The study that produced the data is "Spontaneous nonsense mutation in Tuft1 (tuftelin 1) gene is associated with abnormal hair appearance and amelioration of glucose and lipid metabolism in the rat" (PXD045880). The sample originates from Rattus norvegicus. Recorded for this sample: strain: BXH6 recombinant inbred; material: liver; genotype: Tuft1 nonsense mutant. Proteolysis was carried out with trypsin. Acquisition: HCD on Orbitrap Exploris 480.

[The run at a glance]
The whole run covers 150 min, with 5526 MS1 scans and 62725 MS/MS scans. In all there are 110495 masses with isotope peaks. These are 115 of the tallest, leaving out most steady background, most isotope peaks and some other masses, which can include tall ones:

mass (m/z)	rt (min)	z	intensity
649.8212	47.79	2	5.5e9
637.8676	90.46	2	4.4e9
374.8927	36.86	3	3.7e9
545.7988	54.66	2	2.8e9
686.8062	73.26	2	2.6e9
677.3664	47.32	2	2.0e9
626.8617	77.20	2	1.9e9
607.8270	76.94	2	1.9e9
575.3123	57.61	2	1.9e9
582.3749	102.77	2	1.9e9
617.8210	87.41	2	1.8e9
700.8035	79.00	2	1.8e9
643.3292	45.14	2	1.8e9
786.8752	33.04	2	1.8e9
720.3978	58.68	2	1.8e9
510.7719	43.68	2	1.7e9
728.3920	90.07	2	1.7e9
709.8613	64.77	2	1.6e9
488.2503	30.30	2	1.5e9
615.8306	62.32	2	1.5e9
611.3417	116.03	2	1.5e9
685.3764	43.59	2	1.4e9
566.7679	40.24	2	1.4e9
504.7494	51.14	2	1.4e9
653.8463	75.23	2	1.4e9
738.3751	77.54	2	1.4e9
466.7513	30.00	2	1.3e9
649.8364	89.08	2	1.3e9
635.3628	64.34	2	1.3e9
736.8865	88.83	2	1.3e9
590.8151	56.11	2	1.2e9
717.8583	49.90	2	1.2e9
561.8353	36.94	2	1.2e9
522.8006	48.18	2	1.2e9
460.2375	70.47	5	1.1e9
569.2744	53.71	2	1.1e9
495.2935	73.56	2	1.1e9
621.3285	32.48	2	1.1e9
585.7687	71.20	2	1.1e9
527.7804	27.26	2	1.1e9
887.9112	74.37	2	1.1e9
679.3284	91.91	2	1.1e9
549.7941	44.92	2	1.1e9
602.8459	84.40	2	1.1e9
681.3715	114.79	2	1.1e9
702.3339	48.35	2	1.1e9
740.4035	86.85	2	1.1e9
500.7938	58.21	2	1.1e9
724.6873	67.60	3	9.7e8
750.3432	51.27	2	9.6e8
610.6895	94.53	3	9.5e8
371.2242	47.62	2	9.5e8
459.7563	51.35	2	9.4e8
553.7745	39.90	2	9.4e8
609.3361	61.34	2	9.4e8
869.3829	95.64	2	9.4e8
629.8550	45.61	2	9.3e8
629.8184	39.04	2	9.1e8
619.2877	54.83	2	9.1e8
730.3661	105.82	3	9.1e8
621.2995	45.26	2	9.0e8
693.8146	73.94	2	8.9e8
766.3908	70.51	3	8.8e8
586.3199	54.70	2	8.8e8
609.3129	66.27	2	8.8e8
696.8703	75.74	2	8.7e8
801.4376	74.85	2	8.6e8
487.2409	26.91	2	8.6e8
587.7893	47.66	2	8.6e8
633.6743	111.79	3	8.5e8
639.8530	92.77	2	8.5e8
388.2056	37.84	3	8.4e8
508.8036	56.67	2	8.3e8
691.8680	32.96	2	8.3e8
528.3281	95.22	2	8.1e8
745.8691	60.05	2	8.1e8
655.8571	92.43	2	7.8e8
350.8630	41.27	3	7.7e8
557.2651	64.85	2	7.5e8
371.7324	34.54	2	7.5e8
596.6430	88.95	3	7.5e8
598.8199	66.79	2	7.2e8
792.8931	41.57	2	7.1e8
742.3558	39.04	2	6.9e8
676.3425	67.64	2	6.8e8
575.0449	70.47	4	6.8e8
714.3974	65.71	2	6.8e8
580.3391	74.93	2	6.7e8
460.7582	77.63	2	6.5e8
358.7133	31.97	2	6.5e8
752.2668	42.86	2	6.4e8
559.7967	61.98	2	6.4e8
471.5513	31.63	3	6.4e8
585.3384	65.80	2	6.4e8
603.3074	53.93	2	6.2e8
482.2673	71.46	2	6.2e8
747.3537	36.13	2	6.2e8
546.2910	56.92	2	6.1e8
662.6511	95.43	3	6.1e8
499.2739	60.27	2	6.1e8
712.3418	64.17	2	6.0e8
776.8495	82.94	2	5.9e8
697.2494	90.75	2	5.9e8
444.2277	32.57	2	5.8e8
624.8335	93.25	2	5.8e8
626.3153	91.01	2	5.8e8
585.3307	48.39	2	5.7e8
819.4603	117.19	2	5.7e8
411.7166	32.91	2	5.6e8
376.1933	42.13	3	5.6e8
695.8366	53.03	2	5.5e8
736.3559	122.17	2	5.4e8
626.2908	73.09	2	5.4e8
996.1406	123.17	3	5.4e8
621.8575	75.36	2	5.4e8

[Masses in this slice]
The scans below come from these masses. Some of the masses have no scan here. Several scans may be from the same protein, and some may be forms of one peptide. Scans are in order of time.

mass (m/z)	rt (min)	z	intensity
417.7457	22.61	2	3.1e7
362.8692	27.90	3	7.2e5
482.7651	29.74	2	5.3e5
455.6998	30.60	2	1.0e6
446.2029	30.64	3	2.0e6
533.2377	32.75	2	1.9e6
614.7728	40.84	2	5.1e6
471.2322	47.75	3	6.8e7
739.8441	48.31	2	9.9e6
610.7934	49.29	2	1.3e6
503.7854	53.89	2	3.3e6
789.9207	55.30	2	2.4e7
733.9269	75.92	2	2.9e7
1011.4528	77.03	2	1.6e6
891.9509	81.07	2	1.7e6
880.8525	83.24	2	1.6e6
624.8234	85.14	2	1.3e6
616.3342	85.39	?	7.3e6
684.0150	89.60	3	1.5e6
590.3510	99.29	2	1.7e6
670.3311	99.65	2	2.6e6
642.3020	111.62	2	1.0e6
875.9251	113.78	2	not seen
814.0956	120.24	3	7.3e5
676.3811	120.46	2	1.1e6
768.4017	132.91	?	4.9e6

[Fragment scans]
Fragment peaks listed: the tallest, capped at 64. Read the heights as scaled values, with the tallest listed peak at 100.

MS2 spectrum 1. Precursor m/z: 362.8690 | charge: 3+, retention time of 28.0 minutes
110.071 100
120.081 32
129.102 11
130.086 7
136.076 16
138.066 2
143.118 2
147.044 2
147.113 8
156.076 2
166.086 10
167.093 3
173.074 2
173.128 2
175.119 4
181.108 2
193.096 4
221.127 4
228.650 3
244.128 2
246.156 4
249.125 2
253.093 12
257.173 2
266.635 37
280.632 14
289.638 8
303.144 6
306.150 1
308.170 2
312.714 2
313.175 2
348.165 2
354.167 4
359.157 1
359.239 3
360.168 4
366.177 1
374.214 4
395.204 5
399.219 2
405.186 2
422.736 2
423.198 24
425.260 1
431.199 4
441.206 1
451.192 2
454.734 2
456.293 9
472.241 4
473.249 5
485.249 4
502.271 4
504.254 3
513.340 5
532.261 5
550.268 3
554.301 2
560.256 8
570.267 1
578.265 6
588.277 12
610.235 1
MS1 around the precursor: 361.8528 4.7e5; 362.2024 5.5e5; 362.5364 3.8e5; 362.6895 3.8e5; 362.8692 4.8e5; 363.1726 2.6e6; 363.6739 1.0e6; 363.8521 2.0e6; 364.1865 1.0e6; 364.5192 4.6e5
Putative IDs:
1. KDDLLQQAR	90%
Source protein: E3 ubiquitin-protein ligase AMFR (Amfr, A0A0G2K437)
What each peak is: 175.119 is y(1)+, 246.156 is y(2)+, 374.214 is y(3)+, 502.271 is y(4)+, 244.128 is b(2)+, 359.157 is b(3)+, 472.241 is b(4)+, 485.249 is y(4)-NH3+

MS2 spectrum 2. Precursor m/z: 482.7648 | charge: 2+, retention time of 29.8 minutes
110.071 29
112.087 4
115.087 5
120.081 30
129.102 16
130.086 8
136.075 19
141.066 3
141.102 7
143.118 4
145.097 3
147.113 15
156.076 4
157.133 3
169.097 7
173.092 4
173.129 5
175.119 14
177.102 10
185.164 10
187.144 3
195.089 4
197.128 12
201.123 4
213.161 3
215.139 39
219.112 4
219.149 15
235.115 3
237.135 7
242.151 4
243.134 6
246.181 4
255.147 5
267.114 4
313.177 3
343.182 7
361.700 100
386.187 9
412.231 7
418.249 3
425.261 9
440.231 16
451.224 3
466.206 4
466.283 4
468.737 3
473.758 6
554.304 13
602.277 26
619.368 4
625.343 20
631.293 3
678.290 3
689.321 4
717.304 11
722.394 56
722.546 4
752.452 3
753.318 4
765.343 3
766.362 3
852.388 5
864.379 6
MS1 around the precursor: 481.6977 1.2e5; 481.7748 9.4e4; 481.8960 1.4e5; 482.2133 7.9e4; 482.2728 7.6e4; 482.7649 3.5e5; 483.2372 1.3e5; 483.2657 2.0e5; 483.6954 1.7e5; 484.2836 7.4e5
Putative IDs:
1. ELPAEHLR	99%
Source protein: Shroom family member 1 (Shroom1, A0A8I5ZRQ2)
What each peak is: 175.119 is y(1)+, 425.261 is y(3)+, 554.304 is y(4)+, 625.343 is y(5)+, 313.177 is y(5)++, 722.394 is y(6)+, 361.700 is y(6)++, 243.134 is b(2)+, 215.139 is a(2)+, 473.758 is precursor-H2O++, 141.102 is internal PA-CO, 169.097 is internal PA, 110.071 is imm H, 112.087 is imm R-NH3

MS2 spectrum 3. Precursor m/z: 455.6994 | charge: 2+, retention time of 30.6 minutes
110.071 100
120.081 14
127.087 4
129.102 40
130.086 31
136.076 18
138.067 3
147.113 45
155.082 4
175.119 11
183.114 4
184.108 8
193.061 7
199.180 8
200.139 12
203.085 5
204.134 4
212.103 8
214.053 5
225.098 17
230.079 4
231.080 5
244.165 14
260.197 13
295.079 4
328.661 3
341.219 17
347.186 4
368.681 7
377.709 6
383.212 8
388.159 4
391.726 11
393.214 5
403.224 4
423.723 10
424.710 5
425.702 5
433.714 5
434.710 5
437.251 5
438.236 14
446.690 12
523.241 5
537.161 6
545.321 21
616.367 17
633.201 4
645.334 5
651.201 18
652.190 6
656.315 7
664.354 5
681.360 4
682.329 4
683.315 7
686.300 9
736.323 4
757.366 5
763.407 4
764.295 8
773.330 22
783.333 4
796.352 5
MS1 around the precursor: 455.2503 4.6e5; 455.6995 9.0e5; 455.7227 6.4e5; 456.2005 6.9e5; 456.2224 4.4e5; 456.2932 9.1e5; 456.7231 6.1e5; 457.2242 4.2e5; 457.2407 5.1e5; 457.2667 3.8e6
Putative IDs:
1. HSYC[+45.9877]NLK	99%
Source protein: MARVEL domain containing 1 (Marveld1, D3ZR15)
What each peak is: 147.113 is y(1)+, 260.197 is y(2)+, 523.241 is y(4)+, 686.300 is y(5)+, 773.330 is y(6)+, 225.098 is b(2)+, 388.159 is b(3)+, 537.161 is b(4)+, 651.201 is b(5)+, 129.102 is y(1)-H2O+, 130.086 is y(1)-NH3+, 446.690 is precursor-H2O++, 110.071 is imm H, 136.076 is imm Y

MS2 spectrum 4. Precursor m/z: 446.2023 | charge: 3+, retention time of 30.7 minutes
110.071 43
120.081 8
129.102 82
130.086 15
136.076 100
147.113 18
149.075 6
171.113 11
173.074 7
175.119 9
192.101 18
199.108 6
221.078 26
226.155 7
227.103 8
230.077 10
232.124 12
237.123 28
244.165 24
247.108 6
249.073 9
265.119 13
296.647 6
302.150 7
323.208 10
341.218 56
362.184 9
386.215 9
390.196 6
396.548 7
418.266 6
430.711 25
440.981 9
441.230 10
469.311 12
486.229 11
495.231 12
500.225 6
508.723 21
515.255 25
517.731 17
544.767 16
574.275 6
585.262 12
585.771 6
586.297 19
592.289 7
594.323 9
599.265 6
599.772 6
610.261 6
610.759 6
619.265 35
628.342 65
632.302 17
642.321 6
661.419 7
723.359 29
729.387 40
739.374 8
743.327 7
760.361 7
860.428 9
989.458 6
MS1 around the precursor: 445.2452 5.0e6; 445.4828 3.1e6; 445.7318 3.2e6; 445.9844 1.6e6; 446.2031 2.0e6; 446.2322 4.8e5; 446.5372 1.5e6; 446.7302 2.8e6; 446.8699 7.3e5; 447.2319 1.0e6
Putative IDs:
1. VC[+45.9877]VEHHTFYR	99%
Source protein: Erythrocyte membrane protein band 4.1-like 2 (Epb41l2, A0A0G2K162)
What each peak is: 175.119 is y(1)+, 586.297 is y(4)+, 723.359 is y(5)+, 362.184 is y(5)++, 430.711 is y(6)++, 989.458 is y(7)+, 495.231 is y(7)++, 544.767 is y(8)++, 619.265 is y(9)++, 249.073 is b(2)+, 486.229 is y(7)-H2O++, 610.261 is y(9)-H2O++, 221.078 is a(2)+, 110.071 is imm H, 120.081 is imm F, 136.076 is imm Y, 610.759 is y(9)-H2O++ iso1

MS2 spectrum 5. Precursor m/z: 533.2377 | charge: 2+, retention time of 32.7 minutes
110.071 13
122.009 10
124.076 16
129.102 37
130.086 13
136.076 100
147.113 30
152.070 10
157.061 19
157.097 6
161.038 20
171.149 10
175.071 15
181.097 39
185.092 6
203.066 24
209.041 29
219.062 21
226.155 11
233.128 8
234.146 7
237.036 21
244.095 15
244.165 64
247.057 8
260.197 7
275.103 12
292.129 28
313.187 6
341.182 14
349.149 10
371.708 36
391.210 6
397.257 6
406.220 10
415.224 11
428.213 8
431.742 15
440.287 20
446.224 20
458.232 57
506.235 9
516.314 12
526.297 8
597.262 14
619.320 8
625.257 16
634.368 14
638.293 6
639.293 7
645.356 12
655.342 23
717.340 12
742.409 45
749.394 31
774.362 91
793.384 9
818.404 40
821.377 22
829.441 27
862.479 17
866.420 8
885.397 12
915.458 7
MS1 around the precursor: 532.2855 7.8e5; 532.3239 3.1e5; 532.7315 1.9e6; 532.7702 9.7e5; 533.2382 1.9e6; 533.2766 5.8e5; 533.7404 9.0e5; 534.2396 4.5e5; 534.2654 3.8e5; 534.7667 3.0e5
Putative IDs:
1. SC[+45.9877]SPELQQK	90%
Source protein: Carbonyl reductase [NADPH] 1 (Cbr1, P47727)
What each peak is: 147.113 is y(1)+, 516.314 is y(4)+, 645.356 is y(5)+, 742.409 is y(6)+, 371.708 is y(6)++, 829.441 is y(7)+, 415.224 is y(7)++, 237.036 is b(2)+, 129.102 is y(1)-H2O+, 130.086 is y(1)-NH3+, 406.220 is y(7)-H2O++, 209.041 is a(2)+
Further peaks fit a co-eluting peptide: C[+45.9877]PYEEHIK [z=2] - 247.057 is b(2)+, 260.197 is y(2)+, 397.257 is y(3)+, 526.297 is y(4)+, 655.342 is y(5)+, 818.404 is y(6)+, 915.458 is y(7)+

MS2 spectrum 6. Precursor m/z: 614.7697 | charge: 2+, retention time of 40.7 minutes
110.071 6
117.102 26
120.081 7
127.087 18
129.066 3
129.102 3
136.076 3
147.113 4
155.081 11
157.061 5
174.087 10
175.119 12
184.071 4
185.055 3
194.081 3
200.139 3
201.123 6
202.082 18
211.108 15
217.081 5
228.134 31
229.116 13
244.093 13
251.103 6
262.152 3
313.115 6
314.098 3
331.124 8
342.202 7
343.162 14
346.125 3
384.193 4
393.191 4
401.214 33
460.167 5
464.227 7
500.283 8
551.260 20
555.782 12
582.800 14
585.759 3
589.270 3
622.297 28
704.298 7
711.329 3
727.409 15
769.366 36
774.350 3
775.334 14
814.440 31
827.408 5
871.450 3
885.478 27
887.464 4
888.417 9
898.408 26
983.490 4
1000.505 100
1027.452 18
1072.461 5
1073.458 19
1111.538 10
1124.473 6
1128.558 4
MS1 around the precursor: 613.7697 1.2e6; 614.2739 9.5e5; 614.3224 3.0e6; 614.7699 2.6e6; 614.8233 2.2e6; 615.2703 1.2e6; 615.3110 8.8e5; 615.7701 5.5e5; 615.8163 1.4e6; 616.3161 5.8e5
Putative IDs:
1. NSEEFASAMSR	99%
Source protein: Apolipoprotein B-100 (Apob, Q7TMA5)
What each peak is: 175.119 is y(1)+, 262.152 is y(2)+, 393.191 is y(3)+, 464.227 is y(4)+, 551.260 is y(5)+, 622.297 is y(6)+, 769.366 is y(7)+, 898.408 is y(8)+, 1027.452 is y(9)+, 202.082 is b(2)+, 331.124 is b(3)+, 460.167 is b(4)+, 184.071 is b(2)-H2O+, 185.055 is b(2)-NH3+, 313.115 is b(3)-H2O+, 314.098 is b(3)-NH3+, 174.087 is a(2)+, 346.125 is internal SEE, 120.081 is imm F

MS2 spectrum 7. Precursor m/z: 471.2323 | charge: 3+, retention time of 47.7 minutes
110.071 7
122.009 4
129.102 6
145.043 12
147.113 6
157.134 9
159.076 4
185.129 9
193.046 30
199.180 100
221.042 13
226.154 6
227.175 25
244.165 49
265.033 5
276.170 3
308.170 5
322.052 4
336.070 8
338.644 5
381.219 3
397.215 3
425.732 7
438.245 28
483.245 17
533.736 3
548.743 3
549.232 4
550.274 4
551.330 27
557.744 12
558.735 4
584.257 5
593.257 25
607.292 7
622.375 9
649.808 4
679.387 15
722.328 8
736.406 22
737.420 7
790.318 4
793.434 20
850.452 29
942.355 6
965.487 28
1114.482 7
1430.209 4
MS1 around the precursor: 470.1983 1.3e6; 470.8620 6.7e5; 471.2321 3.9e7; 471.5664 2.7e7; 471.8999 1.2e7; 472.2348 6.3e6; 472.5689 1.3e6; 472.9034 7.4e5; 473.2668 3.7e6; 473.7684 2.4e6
Putative IDs:
1. IIAC[+45.9877]DGGGGALGHPK	99%
Source protein: NADH dehydrogenase [ubiquinone] iron-sulfur protein 6, mitochondrial (Ndufs6, D3ZCZ9)
What each peak is: 147.113 is y(1)+, 244.165 is y(2)+, 381.219 is y(3)+, 438.245 is y(4)+, 551.330 is y(5)+, 276.170 is y(5)++, 622.375 is y(6)+, 679.387 is y(7)+, 736.406 is y(8)+, 793.434 is y(9)+, 397.215 is y(9)++, 850.452 is y(10)+, 425.732 is y(10)++, 965.487 is y(11)+, 483.245 is y(11)++, 1114.482 is y(12)+, 557.744 is y(12)++, 593.257 is y(13)++, 649.808 is y(14)++, 227.175 is b(2)+, 790.318 is b(9)+, 129.102 is y(1)-H2O+, 226.154 is y(2)-H2O+, 548.743 is y(12)-H2O++, 549.232 is y(12)-NH3++, 584.257 is y(13)-H2O++, 199.180 is a(2)+, 157.134 is internal IA-CO, 185.129 is internal IA, 193.046 is internal AC[+45.9877]-CO, 221.042 is internal AC[+45.9877], 265.033 is internal C[+45.9877]D, 308.170 is internal LGH, 322.052 is internal C[+45.9877]DG, 336.070 is internal AC[+45.9877]D, 110.071 is imm H

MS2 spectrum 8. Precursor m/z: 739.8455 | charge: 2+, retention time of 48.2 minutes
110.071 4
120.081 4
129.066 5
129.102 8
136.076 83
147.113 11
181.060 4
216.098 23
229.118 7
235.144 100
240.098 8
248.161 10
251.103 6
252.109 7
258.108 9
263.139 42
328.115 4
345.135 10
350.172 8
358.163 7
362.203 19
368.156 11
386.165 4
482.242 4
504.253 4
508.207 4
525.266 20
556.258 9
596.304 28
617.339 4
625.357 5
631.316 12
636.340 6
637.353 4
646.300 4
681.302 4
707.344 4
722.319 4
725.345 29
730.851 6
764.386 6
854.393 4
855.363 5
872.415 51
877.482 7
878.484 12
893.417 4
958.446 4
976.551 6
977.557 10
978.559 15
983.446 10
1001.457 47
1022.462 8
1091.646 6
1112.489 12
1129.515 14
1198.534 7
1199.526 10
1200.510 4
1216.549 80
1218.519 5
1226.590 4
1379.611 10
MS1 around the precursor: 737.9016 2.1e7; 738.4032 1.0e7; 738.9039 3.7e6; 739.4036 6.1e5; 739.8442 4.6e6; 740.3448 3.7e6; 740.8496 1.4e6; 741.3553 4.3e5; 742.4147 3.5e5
Putative IDs:
1. VYSQEFEAYNTK	99%
Source protein: Apolipoprotein B-100 (Apob, Q7TMA5)
What each peak is: 147.113 is y(1)+, 248.161 is y(2)+, 362.203 is y(3)+, 525.266 is y(4)+, 596.304 is y(5)+, 725.345 is y(6)+, 872.415 is y(7)+, 1001.457 is y(8)+, 1129.515 is y(9)+, 1216.549 is y(10)+, 1379.611 is y(11)+, 263.139 is b(2)+, 350.172 is b(3)+, 129.102 is y(1)-H2O+, 983.446 is y(8)-H2O+, 1112.489 is y(9)-NH3+, 556.258 is y(9)-H2O++, 1198.534 is y(10)-H2O+, 1199.526 is y(10)-NH3+, 681.302 is y(11)-H2O++, 235.144 is a(2)+, 216.098 is internal SQ, 240.098 is internal QE-H2O, 251.103 is internal YS, 258.108 is internal QE, 508.207 is internal YSQE, 120.081 is imm F, 136.076 is imm Y

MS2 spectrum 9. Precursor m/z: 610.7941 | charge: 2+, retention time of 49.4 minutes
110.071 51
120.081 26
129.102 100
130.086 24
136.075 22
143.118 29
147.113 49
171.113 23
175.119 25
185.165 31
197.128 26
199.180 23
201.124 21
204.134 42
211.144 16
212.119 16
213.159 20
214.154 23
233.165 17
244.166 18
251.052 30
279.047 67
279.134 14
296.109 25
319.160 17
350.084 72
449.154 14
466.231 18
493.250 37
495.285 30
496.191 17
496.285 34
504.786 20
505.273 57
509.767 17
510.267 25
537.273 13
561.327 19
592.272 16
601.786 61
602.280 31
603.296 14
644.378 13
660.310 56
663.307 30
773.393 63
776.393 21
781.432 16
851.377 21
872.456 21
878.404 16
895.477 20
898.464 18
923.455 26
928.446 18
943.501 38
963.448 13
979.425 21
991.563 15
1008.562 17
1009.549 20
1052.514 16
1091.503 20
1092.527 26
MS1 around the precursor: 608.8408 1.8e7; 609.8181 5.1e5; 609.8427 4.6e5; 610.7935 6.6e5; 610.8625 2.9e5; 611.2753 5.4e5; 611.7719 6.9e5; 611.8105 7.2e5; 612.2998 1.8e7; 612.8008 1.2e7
Putative IDs:
1. QLQNQLAEC[+45.9877]K	99%
Source protein: Ankycorbin (Rai14, Q5U312)
What each peak is: 147.113 is y(1)+, 296.109 is y(2)+, 496.191 is y(4)+, 851.377 is y(7)+, 979.425 is y(8)+, 1092.527 is y(9)+, 129.102 is y(1)-H2O+, 130.086 is y(1)-NH3+, 214.154 is a(2)+, 601.786 is precursor-H2O++, 602.280 is precursor-NH3++

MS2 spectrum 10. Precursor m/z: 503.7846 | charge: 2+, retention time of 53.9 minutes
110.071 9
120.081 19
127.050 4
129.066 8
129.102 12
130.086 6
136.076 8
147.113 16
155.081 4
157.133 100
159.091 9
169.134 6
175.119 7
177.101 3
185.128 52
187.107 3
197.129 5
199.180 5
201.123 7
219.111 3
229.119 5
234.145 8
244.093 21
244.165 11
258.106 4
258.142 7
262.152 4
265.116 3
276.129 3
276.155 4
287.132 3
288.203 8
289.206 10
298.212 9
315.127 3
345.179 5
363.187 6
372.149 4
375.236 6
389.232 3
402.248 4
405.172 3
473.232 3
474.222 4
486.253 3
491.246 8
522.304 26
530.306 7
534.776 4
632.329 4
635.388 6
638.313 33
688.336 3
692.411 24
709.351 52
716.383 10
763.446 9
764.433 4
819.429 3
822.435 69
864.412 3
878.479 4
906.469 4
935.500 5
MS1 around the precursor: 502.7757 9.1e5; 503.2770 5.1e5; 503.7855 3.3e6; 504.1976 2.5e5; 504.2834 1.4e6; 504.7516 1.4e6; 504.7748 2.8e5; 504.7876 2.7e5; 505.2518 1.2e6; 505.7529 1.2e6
Putative IDs:
1. AILAFQESK	99%
Source protein: C4b-binding protein beta chain (C4bpb, Q63515)
What each peak is: 147.113 is y(1)+, 234.145 is y(2)+, 363.187 is y(3)+, 491.246 is y(4)+, 638.313 is y(5)+, 709.351 is y(6)+, 822.435 is y(7)+, 185.128 is b(2)+, 298.212 is b(3)+, 129.102 is y(1)-H2O+, 130.086 is y(1)-NH3+, 345.179 is y(3)-H2O+, 473.232 is y(4)-H2O+, 474.222 is y(4)-NH3+, 157.133 is a(2)+, 219.111 is internal AF, 258.106 is internal QE, 120.081 is imm F

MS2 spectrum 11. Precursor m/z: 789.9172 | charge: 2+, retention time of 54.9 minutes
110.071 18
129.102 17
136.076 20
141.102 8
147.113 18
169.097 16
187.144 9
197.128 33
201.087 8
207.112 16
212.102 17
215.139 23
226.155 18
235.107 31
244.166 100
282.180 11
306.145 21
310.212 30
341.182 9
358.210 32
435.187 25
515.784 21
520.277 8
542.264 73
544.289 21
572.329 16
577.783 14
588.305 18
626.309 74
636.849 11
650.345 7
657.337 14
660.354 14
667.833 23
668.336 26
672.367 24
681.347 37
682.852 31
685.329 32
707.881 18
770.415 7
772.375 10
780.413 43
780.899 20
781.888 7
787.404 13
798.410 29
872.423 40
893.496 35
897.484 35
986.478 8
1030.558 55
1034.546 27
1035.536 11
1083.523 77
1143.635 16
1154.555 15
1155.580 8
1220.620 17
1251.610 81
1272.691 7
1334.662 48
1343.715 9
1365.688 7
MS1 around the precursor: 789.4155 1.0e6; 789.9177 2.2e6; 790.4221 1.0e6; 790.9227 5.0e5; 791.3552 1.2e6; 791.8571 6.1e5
Putative IDs:
1. ITLPAPNPDHVGGYK	99%
Source protein: Electrogenic aspartate/glutamate antiporter SLC25A13, mitochondrial (Slc25a13, F1LZW6)
What each peak is: 147.113 is y(1)+, 872.423 is y(8)+, 986.478 is y(9)+, 1083.523 is y(10)+, 542.264 is y(10)++, 1154.555 is y(11)+, 577.783 is y(11)++, 1251.610 is y(12)+, 626.309 is y(12)++, 682.852 is y(13)++, 215.139 is b(2)+, 129.102 is y(1)-H2O+, 197.128 is b(2)-H2O+, 310.212 is b(3)-H2O+, 187.144 is a(2)+, 282.180 is internal LPA, 110.071 is imm H, 136.076 is imm Y
Further peaks fit a co-eluting peptide: YAAELHLVHWNPK [z=2] - 235.107 is b(2)+, 244.166 is y(2)+, 306.145 is b(3)+, 358.210 is y(3)+, 435.187 is b(4)+, 544.289 is y(4)+, 681.347 is y(5)+, 685.329 is b(6)+, 780.413 is y(6)+, 798.410 is b(7)+, 893.496 is y(7)+, 897.484 is b(8)+, 1030.558 is y(8)+, 1034.546 is b(9)+, 1143.635 is y(9)+, 1220.620 is b(10)+, 1272.691 is y(10)+, 1334.662 is b(11)+, 1343.715 is y(11)+

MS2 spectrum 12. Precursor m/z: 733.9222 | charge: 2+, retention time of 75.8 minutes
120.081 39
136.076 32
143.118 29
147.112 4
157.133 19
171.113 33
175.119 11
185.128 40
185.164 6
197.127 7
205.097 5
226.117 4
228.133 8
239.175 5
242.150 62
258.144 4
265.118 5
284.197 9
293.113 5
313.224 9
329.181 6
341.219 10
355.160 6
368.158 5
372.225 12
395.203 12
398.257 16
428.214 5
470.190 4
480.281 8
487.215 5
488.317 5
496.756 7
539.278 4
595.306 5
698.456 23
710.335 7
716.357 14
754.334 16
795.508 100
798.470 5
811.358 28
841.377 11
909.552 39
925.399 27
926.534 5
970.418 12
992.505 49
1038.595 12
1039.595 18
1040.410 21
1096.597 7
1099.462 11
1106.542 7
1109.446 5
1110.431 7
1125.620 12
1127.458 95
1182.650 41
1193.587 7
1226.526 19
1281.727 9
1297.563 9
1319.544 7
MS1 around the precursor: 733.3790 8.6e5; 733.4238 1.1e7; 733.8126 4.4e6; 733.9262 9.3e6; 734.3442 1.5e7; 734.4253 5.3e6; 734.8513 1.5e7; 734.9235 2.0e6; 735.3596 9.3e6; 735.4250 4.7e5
Putative IDs:
1. ALVGSENPPLTVIR with an M+1 precursor	90%
Source protein: IQ motif containing GTPase activating protein 2 (Iqgap2, A0A8I6AM38)
What each peak is: 175.119 is y(1)+, 488.317 is y(4)+, 698.456 is y(6)+, 795.508 is y(7)+, 398.257 is y(7)++, 909.552 is y(8)+, 1038.595 is y(9)+, 1125.620 is y(10)+, 1182.650 is y(11)+, 1281.727 is y(12)+, 185.128 is b(2)+, 284.197 is b(3)+, 341.219 is b(4)+, 539.278 is b(6)-H2O+, 157.133 is a(2)+, 313.224 is a(4)+, 1039.595 is y(9)+ iso1
Further peaks fit a co-eluting peptide: GLAVSDNGPC[+45.9877]LGYR [z=2] - 171.113 is b(2)+, 242.150 is b(3)+, 395.203 is y(3)+, 754.334 is y(6)+, 811.358 is y(7)+, 925.399 is y(8)+, 1127.458 is y(10)+, 1226.526 is y(11)+, 1297.563 is y(12)+

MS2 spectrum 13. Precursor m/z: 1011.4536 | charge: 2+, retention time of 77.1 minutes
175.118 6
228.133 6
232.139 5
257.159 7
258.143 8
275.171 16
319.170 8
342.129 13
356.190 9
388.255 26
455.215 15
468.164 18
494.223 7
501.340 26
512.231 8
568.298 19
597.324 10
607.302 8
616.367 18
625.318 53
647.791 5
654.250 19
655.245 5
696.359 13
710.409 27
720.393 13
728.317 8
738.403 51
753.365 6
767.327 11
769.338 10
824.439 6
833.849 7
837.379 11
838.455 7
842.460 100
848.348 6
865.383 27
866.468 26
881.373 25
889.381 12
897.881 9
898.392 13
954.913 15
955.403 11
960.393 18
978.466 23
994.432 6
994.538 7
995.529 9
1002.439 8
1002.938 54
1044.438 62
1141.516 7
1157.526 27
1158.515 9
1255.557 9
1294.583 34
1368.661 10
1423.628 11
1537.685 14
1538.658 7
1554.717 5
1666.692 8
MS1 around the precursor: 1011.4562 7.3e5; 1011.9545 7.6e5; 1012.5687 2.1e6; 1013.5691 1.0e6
Putative IDs:
1. LNQENEHIYNLWC[+45.9877]SGR	99%
Source protein: PAT complex subunit CCDC47 (Ccdc47, Q5U2X6)
What each peak is: 175.118 is y(1)+, 232.139 is y(2)+, 319.170 is y(3)+, 468.164 is y(4)+, 654.250 is y(5)+, 767.327 is y(6)+, 881.373 is y(7)+, 1044.438 is y(8)+, 1157.526 is y(9)+, 1294.583 is y(10)+, 647.791 is y(10)++, 1423.628 is y(11)+, 1537.685 is y(12)+, 769.338 is y(12)++, 1666.692 is y(13)+, 833.849 is y(13)++, 897.881 is y(14)++, 954.913 is y(15)++, 228.133 is b(2)+, 356.190 is b(3)+, 728.317 is b(6)+, 865.383 is b(7)+, 978.466 is b(8)+, 1141.516 is b(9)+, 1255.557 is b(10)+, 1368.661 is b(11)+, 1554.717 is b(12)+, 889.381 is y(14)-NH3++, 848.348 is b(7)-NH3+, 837.379 is a(7)+, 1002.439 is precursor-H2O++, 1002.938 is precursor-NH3++

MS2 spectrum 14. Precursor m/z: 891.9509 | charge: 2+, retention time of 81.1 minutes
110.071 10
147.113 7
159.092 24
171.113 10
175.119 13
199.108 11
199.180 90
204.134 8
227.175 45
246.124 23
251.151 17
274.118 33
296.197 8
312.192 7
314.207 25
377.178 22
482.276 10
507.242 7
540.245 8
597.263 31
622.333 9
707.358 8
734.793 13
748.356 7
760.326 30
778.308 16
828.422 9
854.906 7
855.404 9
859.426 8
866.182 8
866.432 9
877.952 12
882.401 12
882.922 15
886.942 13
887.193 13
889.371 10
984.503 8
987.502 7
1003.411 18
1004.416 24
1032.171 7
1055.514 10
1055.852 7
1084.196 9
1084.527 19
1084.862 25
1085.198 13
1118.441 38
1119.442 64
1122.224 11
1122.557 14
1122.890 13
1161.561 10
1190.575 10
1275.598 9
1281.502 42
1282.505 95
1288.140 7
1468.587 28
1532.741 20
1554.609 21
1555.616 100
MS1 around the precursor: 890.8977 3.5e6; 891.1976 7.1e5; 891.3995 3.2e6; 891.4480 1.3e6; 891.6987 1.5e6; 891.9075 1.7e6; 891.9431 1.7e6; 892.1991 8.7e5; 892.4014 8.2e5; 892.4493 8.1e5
Putative IDs:
1. HIGSINPNC[+45.9877]DVVEVIK	90%
Source protein: [Pyruvate dehydrogenase (acetyl-transferring)] kinase isozyme 1, mitochondrial (Pdk1, Q63065)
What each peak is: 147.113 is y(1)+, 1161.561 is y(10)+, 1275.598 is y(11)+, 1532.741 is y(14)+, 251.151 is b(2)+, 622.333 is b(6)+, 110.071 is imm H

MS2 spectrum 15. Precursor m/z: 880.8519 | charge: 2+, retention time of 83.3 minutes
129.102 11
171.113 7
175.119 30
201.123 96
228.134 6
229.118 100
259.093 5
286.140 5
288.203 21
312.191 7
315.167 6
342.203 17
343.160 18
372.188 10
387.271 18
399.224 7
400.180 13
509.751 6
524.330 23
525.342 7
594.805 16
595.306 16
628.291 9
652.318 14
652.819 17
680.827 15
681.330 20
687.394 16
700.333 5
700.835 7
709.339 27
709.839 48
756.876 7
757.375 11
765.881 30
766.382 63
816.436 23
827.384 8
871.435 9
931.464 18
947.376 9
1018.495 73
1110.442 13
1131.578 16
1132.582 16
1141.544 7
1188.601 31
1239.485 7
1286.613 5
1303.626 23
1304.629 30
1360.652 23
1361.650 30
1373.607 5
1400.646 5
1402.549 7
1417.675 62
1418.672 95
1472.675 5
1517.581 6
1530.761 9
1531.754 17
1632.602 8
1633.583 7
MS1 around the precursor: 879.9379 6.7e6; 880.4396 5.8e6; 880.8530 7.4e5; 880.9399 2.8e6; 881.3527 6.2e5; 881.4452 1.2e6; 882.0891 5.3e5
Putative IDs:
1. KDDYEYC[+45.9877]MSEYLR	90%
Source protein: Geranylgeranyl transferase type-2 subunit beta (Rabggtb, Q08603)
What each peak is: 175.119 is y(1)+, 288.203 is y(2)+, 947.376 is y(7)+, 1110.442 is y(8)+, 1239.485 is y(9)+, 1402.549 is y(10)+, 1517.581 is y(11)+, 1632.602 is y(12)+

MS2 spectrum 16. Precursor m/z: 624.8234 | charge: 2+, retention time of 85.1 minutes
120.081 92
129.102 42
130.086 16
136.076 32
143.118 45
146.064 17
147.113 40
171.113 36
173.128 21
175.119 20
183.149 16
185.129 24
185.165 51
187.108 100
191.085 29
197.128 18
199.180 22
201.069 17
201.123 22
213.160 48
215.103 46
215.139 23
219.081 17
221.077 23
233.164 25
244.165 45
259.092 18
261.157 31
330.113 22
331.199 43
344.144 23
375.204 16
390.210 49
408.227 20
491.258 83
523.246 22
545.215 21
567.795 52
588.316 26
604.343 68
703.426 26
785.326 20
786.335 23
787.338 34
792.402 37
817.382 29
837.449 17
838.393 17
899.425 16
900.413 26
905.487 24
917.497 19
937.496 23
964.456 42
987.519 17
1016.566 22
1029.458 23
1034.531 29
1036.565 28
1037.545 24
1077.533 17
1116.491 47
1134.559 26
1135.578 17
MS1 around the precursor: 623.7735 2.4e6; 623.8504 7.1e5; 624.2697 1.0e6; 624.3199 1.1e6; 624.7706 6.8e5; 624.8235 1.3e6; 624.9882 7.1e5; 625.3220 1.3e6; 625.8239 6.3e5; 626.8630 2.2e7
Putative IDs:
1. DVEINGVFMPK	99%
Source protein: Cytochrome P450 3A1 (Cyp3a1, P04800)
What each peak is: 147.113 is y(1)+, 244.165 is y(2)+, 375.204 is y(3)+, 792.402 is y(7)+, 905.487 is y(8)+, 1034.531 is y(9)+, 215.103 is b(2)+, 344.144 is b(3)+, 129.102 is y(1)-H2O+, 130.086 is y(1)-NH3+, 187.108 is a(2)+, 120.081 is imm F

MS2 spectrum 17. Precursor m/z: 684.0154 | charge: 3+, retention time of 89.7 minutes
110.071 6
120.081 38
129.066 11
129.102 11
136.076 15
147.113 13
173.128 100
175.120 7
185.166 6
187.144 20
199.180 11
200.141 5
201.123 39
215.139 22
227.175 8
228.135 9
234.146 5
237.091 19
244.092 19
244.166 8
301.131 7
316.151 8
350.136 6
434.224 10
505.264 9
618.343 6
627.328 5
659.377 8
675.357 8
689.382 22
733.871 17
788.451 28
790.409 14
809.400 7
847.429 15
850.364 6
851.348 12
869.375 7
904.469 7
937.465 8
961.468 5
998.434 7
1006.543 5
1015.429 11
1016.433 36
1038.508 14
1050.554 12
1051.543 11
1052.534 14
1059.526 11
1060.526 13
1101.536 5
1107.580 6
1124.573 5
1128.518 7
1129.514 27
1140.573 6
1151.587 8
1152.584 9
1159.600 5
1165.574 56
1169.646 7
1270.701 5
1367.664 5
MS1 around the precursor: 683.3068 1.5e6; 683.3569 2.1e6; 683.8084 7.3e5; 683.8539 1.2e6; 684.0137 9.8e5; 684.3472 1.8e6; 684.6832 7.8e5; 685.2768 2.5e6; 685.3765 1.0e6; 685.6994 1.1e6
Putative IDs:
1. GADLNLVDSLGHNALYYSK	99%
Source protein: Ankycorbin (Rai14, Q5U312)
What each peak is: 147.113 is y(1)+, 234.146 is y(2)+, 1052.534 is y(9)+, 1367.664 is y(12)+, 733.871 is y(13)++, 790.409 is y(14)++, 847.429 is y(15)++, 961.468 is y(17)++, 129.066 is b(2)+, 244.092 is b(3)+, 129.102 is y(1)-H2O+, 1038.508 is b(11)-NH3+, 110.071 is imm H, 136.076 is imm Y

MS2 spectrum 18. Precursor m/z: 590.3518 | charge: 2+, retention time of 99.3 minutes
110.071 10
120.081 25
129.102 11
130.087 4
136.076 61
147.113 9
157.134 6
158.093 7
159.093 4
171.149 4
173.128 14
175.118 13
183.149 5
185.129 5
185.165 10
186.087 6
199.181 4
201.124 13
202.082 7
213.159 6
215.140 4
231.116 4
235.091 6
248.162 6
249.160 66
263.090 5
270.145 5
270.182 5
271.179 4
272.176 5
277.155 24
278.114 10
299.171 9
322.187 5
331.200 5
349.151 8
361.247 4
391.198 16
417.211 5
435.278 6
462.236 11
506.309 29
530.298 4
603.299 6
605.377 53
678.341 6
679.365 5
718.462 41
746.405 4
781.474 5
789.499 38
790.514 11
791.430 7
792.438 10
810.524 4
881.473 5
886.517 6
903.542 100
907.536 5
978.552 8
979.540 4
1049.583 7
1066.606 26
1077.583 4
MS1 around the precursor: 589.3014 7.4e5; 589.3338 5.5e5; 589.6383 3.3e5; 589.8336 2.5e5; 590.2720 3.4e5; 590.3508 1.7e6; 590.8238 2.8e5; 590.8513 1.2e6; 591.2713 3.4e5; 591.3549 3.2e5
Putative IDs:
1. IYNALVAFIR	99%
Source protein: Threonine--tRNA ligase, mitochondrial (Tars2, Q68FW7)
What each peak is: 175.118 is y(1)+, 506.309 is y(4)+, 605.377 is y(5)+, 718.462 is y(6)+, 789.499 is y(7)+, 903.542 is y(8)+, 1066.606 is y(9)+, 277.155 is b(2)+, 391.198 is b(3)+, 462.236 is b(4)+, 158.093 is y(1)-NH3+, 271.179 is y(2)-NH3+, 886.517 is y(8)-NH3+, 1049.583 is y(9)-NH3+, 249.160 is a(2)+, 157.134 is internal AL-CO, 185.129 is internal AL, 185.165 is internal LV-CO, 186.087 is internal NA, 213.159 is internal LV, 278.114 is internal YN, 299.171 is internal NAL, 349.151 is internal YNA, 120.081 is imm F, 136.076 is imm Y

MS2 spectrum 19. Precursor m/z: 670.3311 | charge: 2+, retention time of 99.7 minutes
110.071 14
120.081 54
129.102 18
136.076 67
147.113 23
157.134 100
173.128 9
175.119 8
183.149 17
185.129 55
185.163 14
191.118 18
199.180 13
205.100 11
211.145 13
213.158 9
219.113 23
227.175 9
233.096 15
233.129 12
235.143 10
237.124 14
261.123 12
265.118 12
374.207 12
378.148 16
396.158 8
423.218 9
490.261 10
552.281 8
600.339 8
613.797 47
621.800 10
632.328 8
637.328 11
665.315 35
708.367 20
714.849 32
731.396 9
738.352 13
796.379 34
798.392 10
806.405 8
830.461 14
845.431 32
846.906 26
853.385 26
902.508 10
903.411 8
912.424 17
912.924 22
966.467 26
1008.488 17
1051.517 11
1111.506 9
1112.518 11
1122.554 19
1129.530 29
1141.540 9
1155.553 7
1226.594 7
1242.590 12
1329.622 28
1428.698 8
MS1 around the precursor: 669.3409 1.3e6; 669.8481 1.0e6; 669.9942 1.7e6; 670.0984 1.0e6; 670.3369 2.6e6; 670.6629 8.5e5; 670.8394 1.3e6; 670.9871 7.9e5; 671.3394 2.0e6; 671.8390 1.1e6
Putative IDs:
1. LPYLDWDYVR	90%
Source protein: Shroom family member 1 (Shroom1, A0A8I5ZRQ2)
What each peak is: 175.119 is y(1)+, 552.281 is y(4)+, 738.352 is y(5)+, 853.385 is y(6)+, 966.467 is y(7)+, 1129.530 is y(8)+, 1226.594 is y(9)+, 613.797 is y(9)++, 211.145 is b(2)+, 374.207 is b(3)+, 1112.518 is y(8)-NH3+, 183.149 is a(2)+, 136.076 is imm Y

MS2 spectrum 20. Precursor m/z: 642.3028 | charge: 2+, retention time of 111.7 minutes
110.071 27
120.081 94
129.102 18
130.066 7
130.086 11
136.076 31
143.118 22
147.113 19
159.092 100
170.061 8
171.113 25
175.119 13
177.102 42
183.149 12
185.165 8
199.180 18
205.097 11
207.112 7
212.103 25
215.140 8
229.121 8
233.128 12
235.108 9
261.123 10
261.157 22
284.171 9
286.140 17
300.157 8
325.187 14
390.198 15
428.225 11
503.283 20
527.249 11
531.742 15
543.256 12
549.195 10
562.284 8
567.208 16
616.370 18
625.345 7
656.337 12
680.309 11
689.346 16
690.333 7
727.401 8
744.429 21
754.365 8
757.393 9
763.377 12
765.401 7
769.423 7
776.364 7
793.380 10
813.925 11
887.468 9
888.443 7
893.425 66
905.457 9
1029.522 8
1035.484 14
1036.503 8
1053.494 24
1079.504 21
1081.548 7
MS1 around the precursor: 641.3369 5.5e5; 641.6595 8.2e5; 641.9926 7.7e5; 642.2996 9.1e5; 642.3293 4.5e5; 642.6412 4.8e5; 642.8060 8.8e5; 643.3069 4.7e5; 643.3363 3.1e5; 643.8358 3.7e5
Putative IDs:
1. GFWC[+45.9877]QLLEGGK	99%
Source protein: Bifunctional heparan sulfate N-deacetylase/N-sulfotransferase 1 (Ndst1, Q02353)
What each peak is: 147.113 is y(1)+, 261.157 is y(3)+, 390.198 is y(4)+, 503.283 is y(5)+, 616.370 is y(6)+, 744.429 is y(7)+, 893.425 is y(8)+, 1079.504 is y(9)+, 205.097 is b(2)+, 129.102 is y(1)-H2O+, 130.086 is y(1)-NH3+, 727.401 is y(7)-NH3+, 531.742 is y(9)-NH3++, 177.102 is a(2)+, 300.157 is internal LEG, 120.081 is imm F, 159.092 is imm W

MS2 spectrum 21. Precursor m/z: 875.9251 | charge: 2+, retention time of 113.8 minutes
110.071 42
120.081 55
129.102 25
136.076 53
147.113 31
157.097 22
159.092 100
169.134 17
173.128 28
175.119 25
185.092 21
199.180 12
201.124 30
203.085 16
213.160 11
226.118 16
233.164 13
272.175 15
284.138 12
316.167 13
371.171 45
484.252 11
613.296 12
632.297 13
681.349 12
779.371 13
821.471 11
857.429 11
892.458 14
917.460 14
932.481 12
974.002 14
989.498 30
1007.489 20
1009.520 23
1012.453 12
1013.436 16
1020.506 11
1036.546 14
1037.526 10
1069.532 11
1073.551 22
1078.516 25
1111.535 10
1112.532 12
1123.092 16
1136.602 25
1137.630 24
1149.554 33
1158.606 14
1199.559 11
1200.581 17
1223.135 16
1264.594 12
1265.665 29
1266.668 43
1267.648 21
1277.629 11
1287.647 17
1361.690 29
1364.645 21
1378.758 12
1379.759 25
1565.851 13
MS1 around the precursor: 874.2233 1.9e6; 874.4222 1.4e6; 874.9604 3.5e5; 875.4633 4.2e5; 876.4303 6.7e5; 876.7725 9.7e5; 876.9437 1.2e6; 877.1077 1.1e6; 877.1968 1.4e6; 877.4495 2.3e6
Putative IDs:
1. SLWSQAADLFEAEGAR	99%
Source protein: Glutamyl-tRNA(Gln) amidotransferase subunit A, mitochondrial (Qrsl1, Q5FWT5)
What each peak is: 175.119 is y(1)+, 632.297 is y(6)+, 779.371 is y(7)+, 892.458 is y(8)+, 1007.489 is y(9)+, 1078.516 is y(10)+, 1149.554 is y(11)+, 1277.629 is y(12)+, 1364.645 is y(13)+, 201.124 is b(2)+, 173.128 is a(2)+, 120.081 is imm F, 159.092 is imm W

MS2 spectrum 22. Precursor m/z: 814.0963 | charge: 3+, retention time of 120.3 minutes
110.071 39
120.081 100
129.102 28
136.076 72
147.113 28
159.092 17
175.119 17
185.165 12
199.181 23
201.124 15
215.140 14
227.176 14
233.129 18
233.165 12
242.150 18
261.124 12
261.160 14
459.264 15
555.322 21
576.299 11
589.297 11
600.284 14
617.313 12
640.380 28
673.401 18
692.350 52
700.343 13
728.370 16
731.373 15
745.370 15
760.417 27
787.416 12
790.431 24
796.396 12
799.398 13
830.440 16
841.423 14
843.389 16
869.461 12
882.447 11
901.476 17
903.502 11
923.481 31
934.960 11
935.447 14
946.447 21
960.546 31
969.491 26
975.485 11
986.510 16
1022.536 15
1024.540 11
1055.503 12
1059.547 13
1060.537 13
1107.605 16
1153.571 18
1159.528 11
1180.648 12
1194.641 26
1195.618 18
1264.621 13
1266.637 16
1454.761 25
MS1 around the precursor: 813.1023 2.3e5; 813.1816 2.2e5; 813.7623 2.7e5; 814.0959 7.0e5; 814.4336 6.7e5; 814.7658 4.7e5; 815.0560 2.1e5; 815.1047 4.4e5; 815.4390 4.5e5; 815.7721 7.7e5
Putative IDs:
1. QNFNLQLQPYSFGITLSNDLK	90%
Source protein: Apolipoprotein B-100 (Apob, Q7TMA5)
What each peak is: 147.113 is y(1)+, 576.299 is y(5)+, 790.431 is y(7)+, 903.502 is y(8)+, 960.546 is y(9)+, 1107.605 is y(10)+, 1194.641 is y(11)+, 1454.761 is y(13)+, 617.313 is b(5)+, 745.370 is b(6)+, 986.510 is b(8)+, 129.102 is y(1)-H2O+, 600.284 is b(5)-NH3+, 841.423 is b(7)-NH3+, 969.491 is b(8)-NH3+, 120.081 is imm F, 136.076 is imm Y

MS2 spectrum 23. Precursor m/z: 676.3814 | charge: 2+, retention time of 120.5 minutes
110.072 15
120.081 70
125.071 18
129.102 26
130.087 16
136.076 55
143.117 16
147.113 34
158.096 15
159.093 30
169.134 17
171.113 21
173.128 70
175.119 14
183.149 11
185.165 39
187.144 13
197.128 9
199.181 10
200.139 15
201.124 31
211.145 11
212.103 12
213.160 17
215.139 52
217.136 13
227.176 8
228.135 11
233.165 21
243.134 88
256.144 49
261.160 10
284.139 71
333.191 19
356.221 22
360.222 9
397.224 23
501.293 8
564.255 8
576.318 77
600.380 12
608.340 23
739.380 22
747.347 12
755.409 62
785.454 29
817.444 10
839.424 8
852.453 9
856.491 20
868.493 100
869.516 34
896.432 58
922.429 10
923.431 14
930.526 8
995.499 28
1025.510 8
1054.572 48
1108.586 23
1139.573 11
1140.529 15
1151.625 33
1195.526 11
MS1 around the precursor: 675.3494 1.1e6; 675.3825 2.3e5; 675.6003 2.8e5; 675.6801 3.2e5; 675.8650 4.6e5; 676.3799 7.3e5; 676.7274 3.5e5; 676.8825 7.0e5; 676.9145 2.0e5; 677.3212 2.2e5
Putative IDs:
1. SLPWLFTFNVK	90%
Source protein: Erythrocyte membrane protein band 4.1-like 2 (Epb41l2, A0A0G2K162)
What each peak is: 147.113 is y(1)+, 360.222 is y(3)+, 608.340 is y(5)+, 755.409 is y(6)+, 868.493 is y(7)+, 1054.572 is y(8)+, 1151.625 is y(9)+, 576.318 is y(9)++, 201.124 is b(2)+, 129.102 is y(1)-H2O+, 130.087 is y(1)-NH3+, 173.128 is a(2)+, 397.224 is internal LPW, 120.081 is imm F, 159.093 is imm W

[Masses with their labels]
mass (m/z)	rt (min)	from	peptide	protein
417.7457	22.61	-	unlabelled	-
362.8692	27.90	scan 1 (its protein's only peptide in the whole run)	KDDLLQQAR	Amfr (rests on one peptide)
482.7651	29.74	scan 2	ELPAEHLR	Shroom1
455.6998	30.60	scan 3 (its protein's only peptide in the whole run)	HSYC[+45.9877]NLK	Marveld1 (rests on one peptide)
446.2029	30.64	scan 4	VC[+45.9877]VEHHTFYR	Epb41l2
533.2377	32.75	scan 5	SC[+45.9877]SPELQQK	Cbr1
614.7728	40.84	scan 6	NSEEFASAMSR	Apob
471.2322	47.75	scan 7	IIAC[+45.9877]DGGGGALGHPK	Ndufs6
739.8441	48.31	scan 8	VYSQEFEAYNTK	Apob
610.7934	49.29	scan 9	QLQNQLAEC[+45.9877]K	Rai14
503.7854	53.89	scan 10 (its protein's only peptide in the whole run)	AILAFQESK	C4bpb (rests on one peptide)
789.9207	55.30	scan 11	ITLPAPNPDHVGGYK	Slc25a13
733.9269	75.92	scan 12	ALVGSENPPLTVIR with an M+1 precursor	Iqgap2
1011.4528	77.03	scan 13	LNQENEHIYNLWC[+45.9877]SGR	Ccdc47
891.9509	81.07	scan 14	HIGSINPNC[+45.9877]DVVEVIK	Pdk1
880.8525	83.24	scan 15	KDDYEYC[+45.9877]MSEYLR	Rabggtb
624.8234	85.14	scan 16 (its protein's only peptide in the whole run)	DVEINGVFMPK	Cyp3a1 (rests on one peptide)
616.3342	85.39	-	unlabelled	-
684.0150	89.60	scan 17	GADLNLVDSLGHNALYYSK	Rai14
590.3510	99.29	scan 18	IYNALVAFIR	Tars2
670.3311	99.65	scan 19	LPYLDWDYVR	Shroom1
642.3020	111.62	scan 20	GFWC[+45.9877]QLLEGGK	Ndst1
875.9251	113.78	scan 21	SLWSQAADLFEAEGAR	Qrsl1
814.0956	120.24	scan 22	QNFNLQLQPYSFGITLSNDLK	Apob
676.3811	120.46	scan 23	SLPWLFTFNVK	Epb41l2
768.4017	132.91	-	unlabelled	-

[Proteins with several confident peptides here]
- Scans 2 and 19: 2 peptides of Shroom family member 1 (Shroom1, A0A8I5ZRQ2). These scans cover residues 88-97 and 801-808 of its 873 residues.
- Scans 4 and 23: 2 peptides of Erythrocyte membrane protein band 4.1-like 2 (Epb41l2, A0A0G2K162). These scans cover residues 280-290 and 482-491 of its 1048 residues.
- Scans 6, 8 and 22: 3 peptides of Apolipoprotein B-100 (Apob, Q7TMA5). These scans cover residues 105-115, 1750-1770 and 1960-1971 of its 4743 residues.
- Scans 9 and 17: 2 peptides of Ankycorbin (Rai14, Q5U312). These scans cover residues 208-226 and 925-934 of its 978 residues.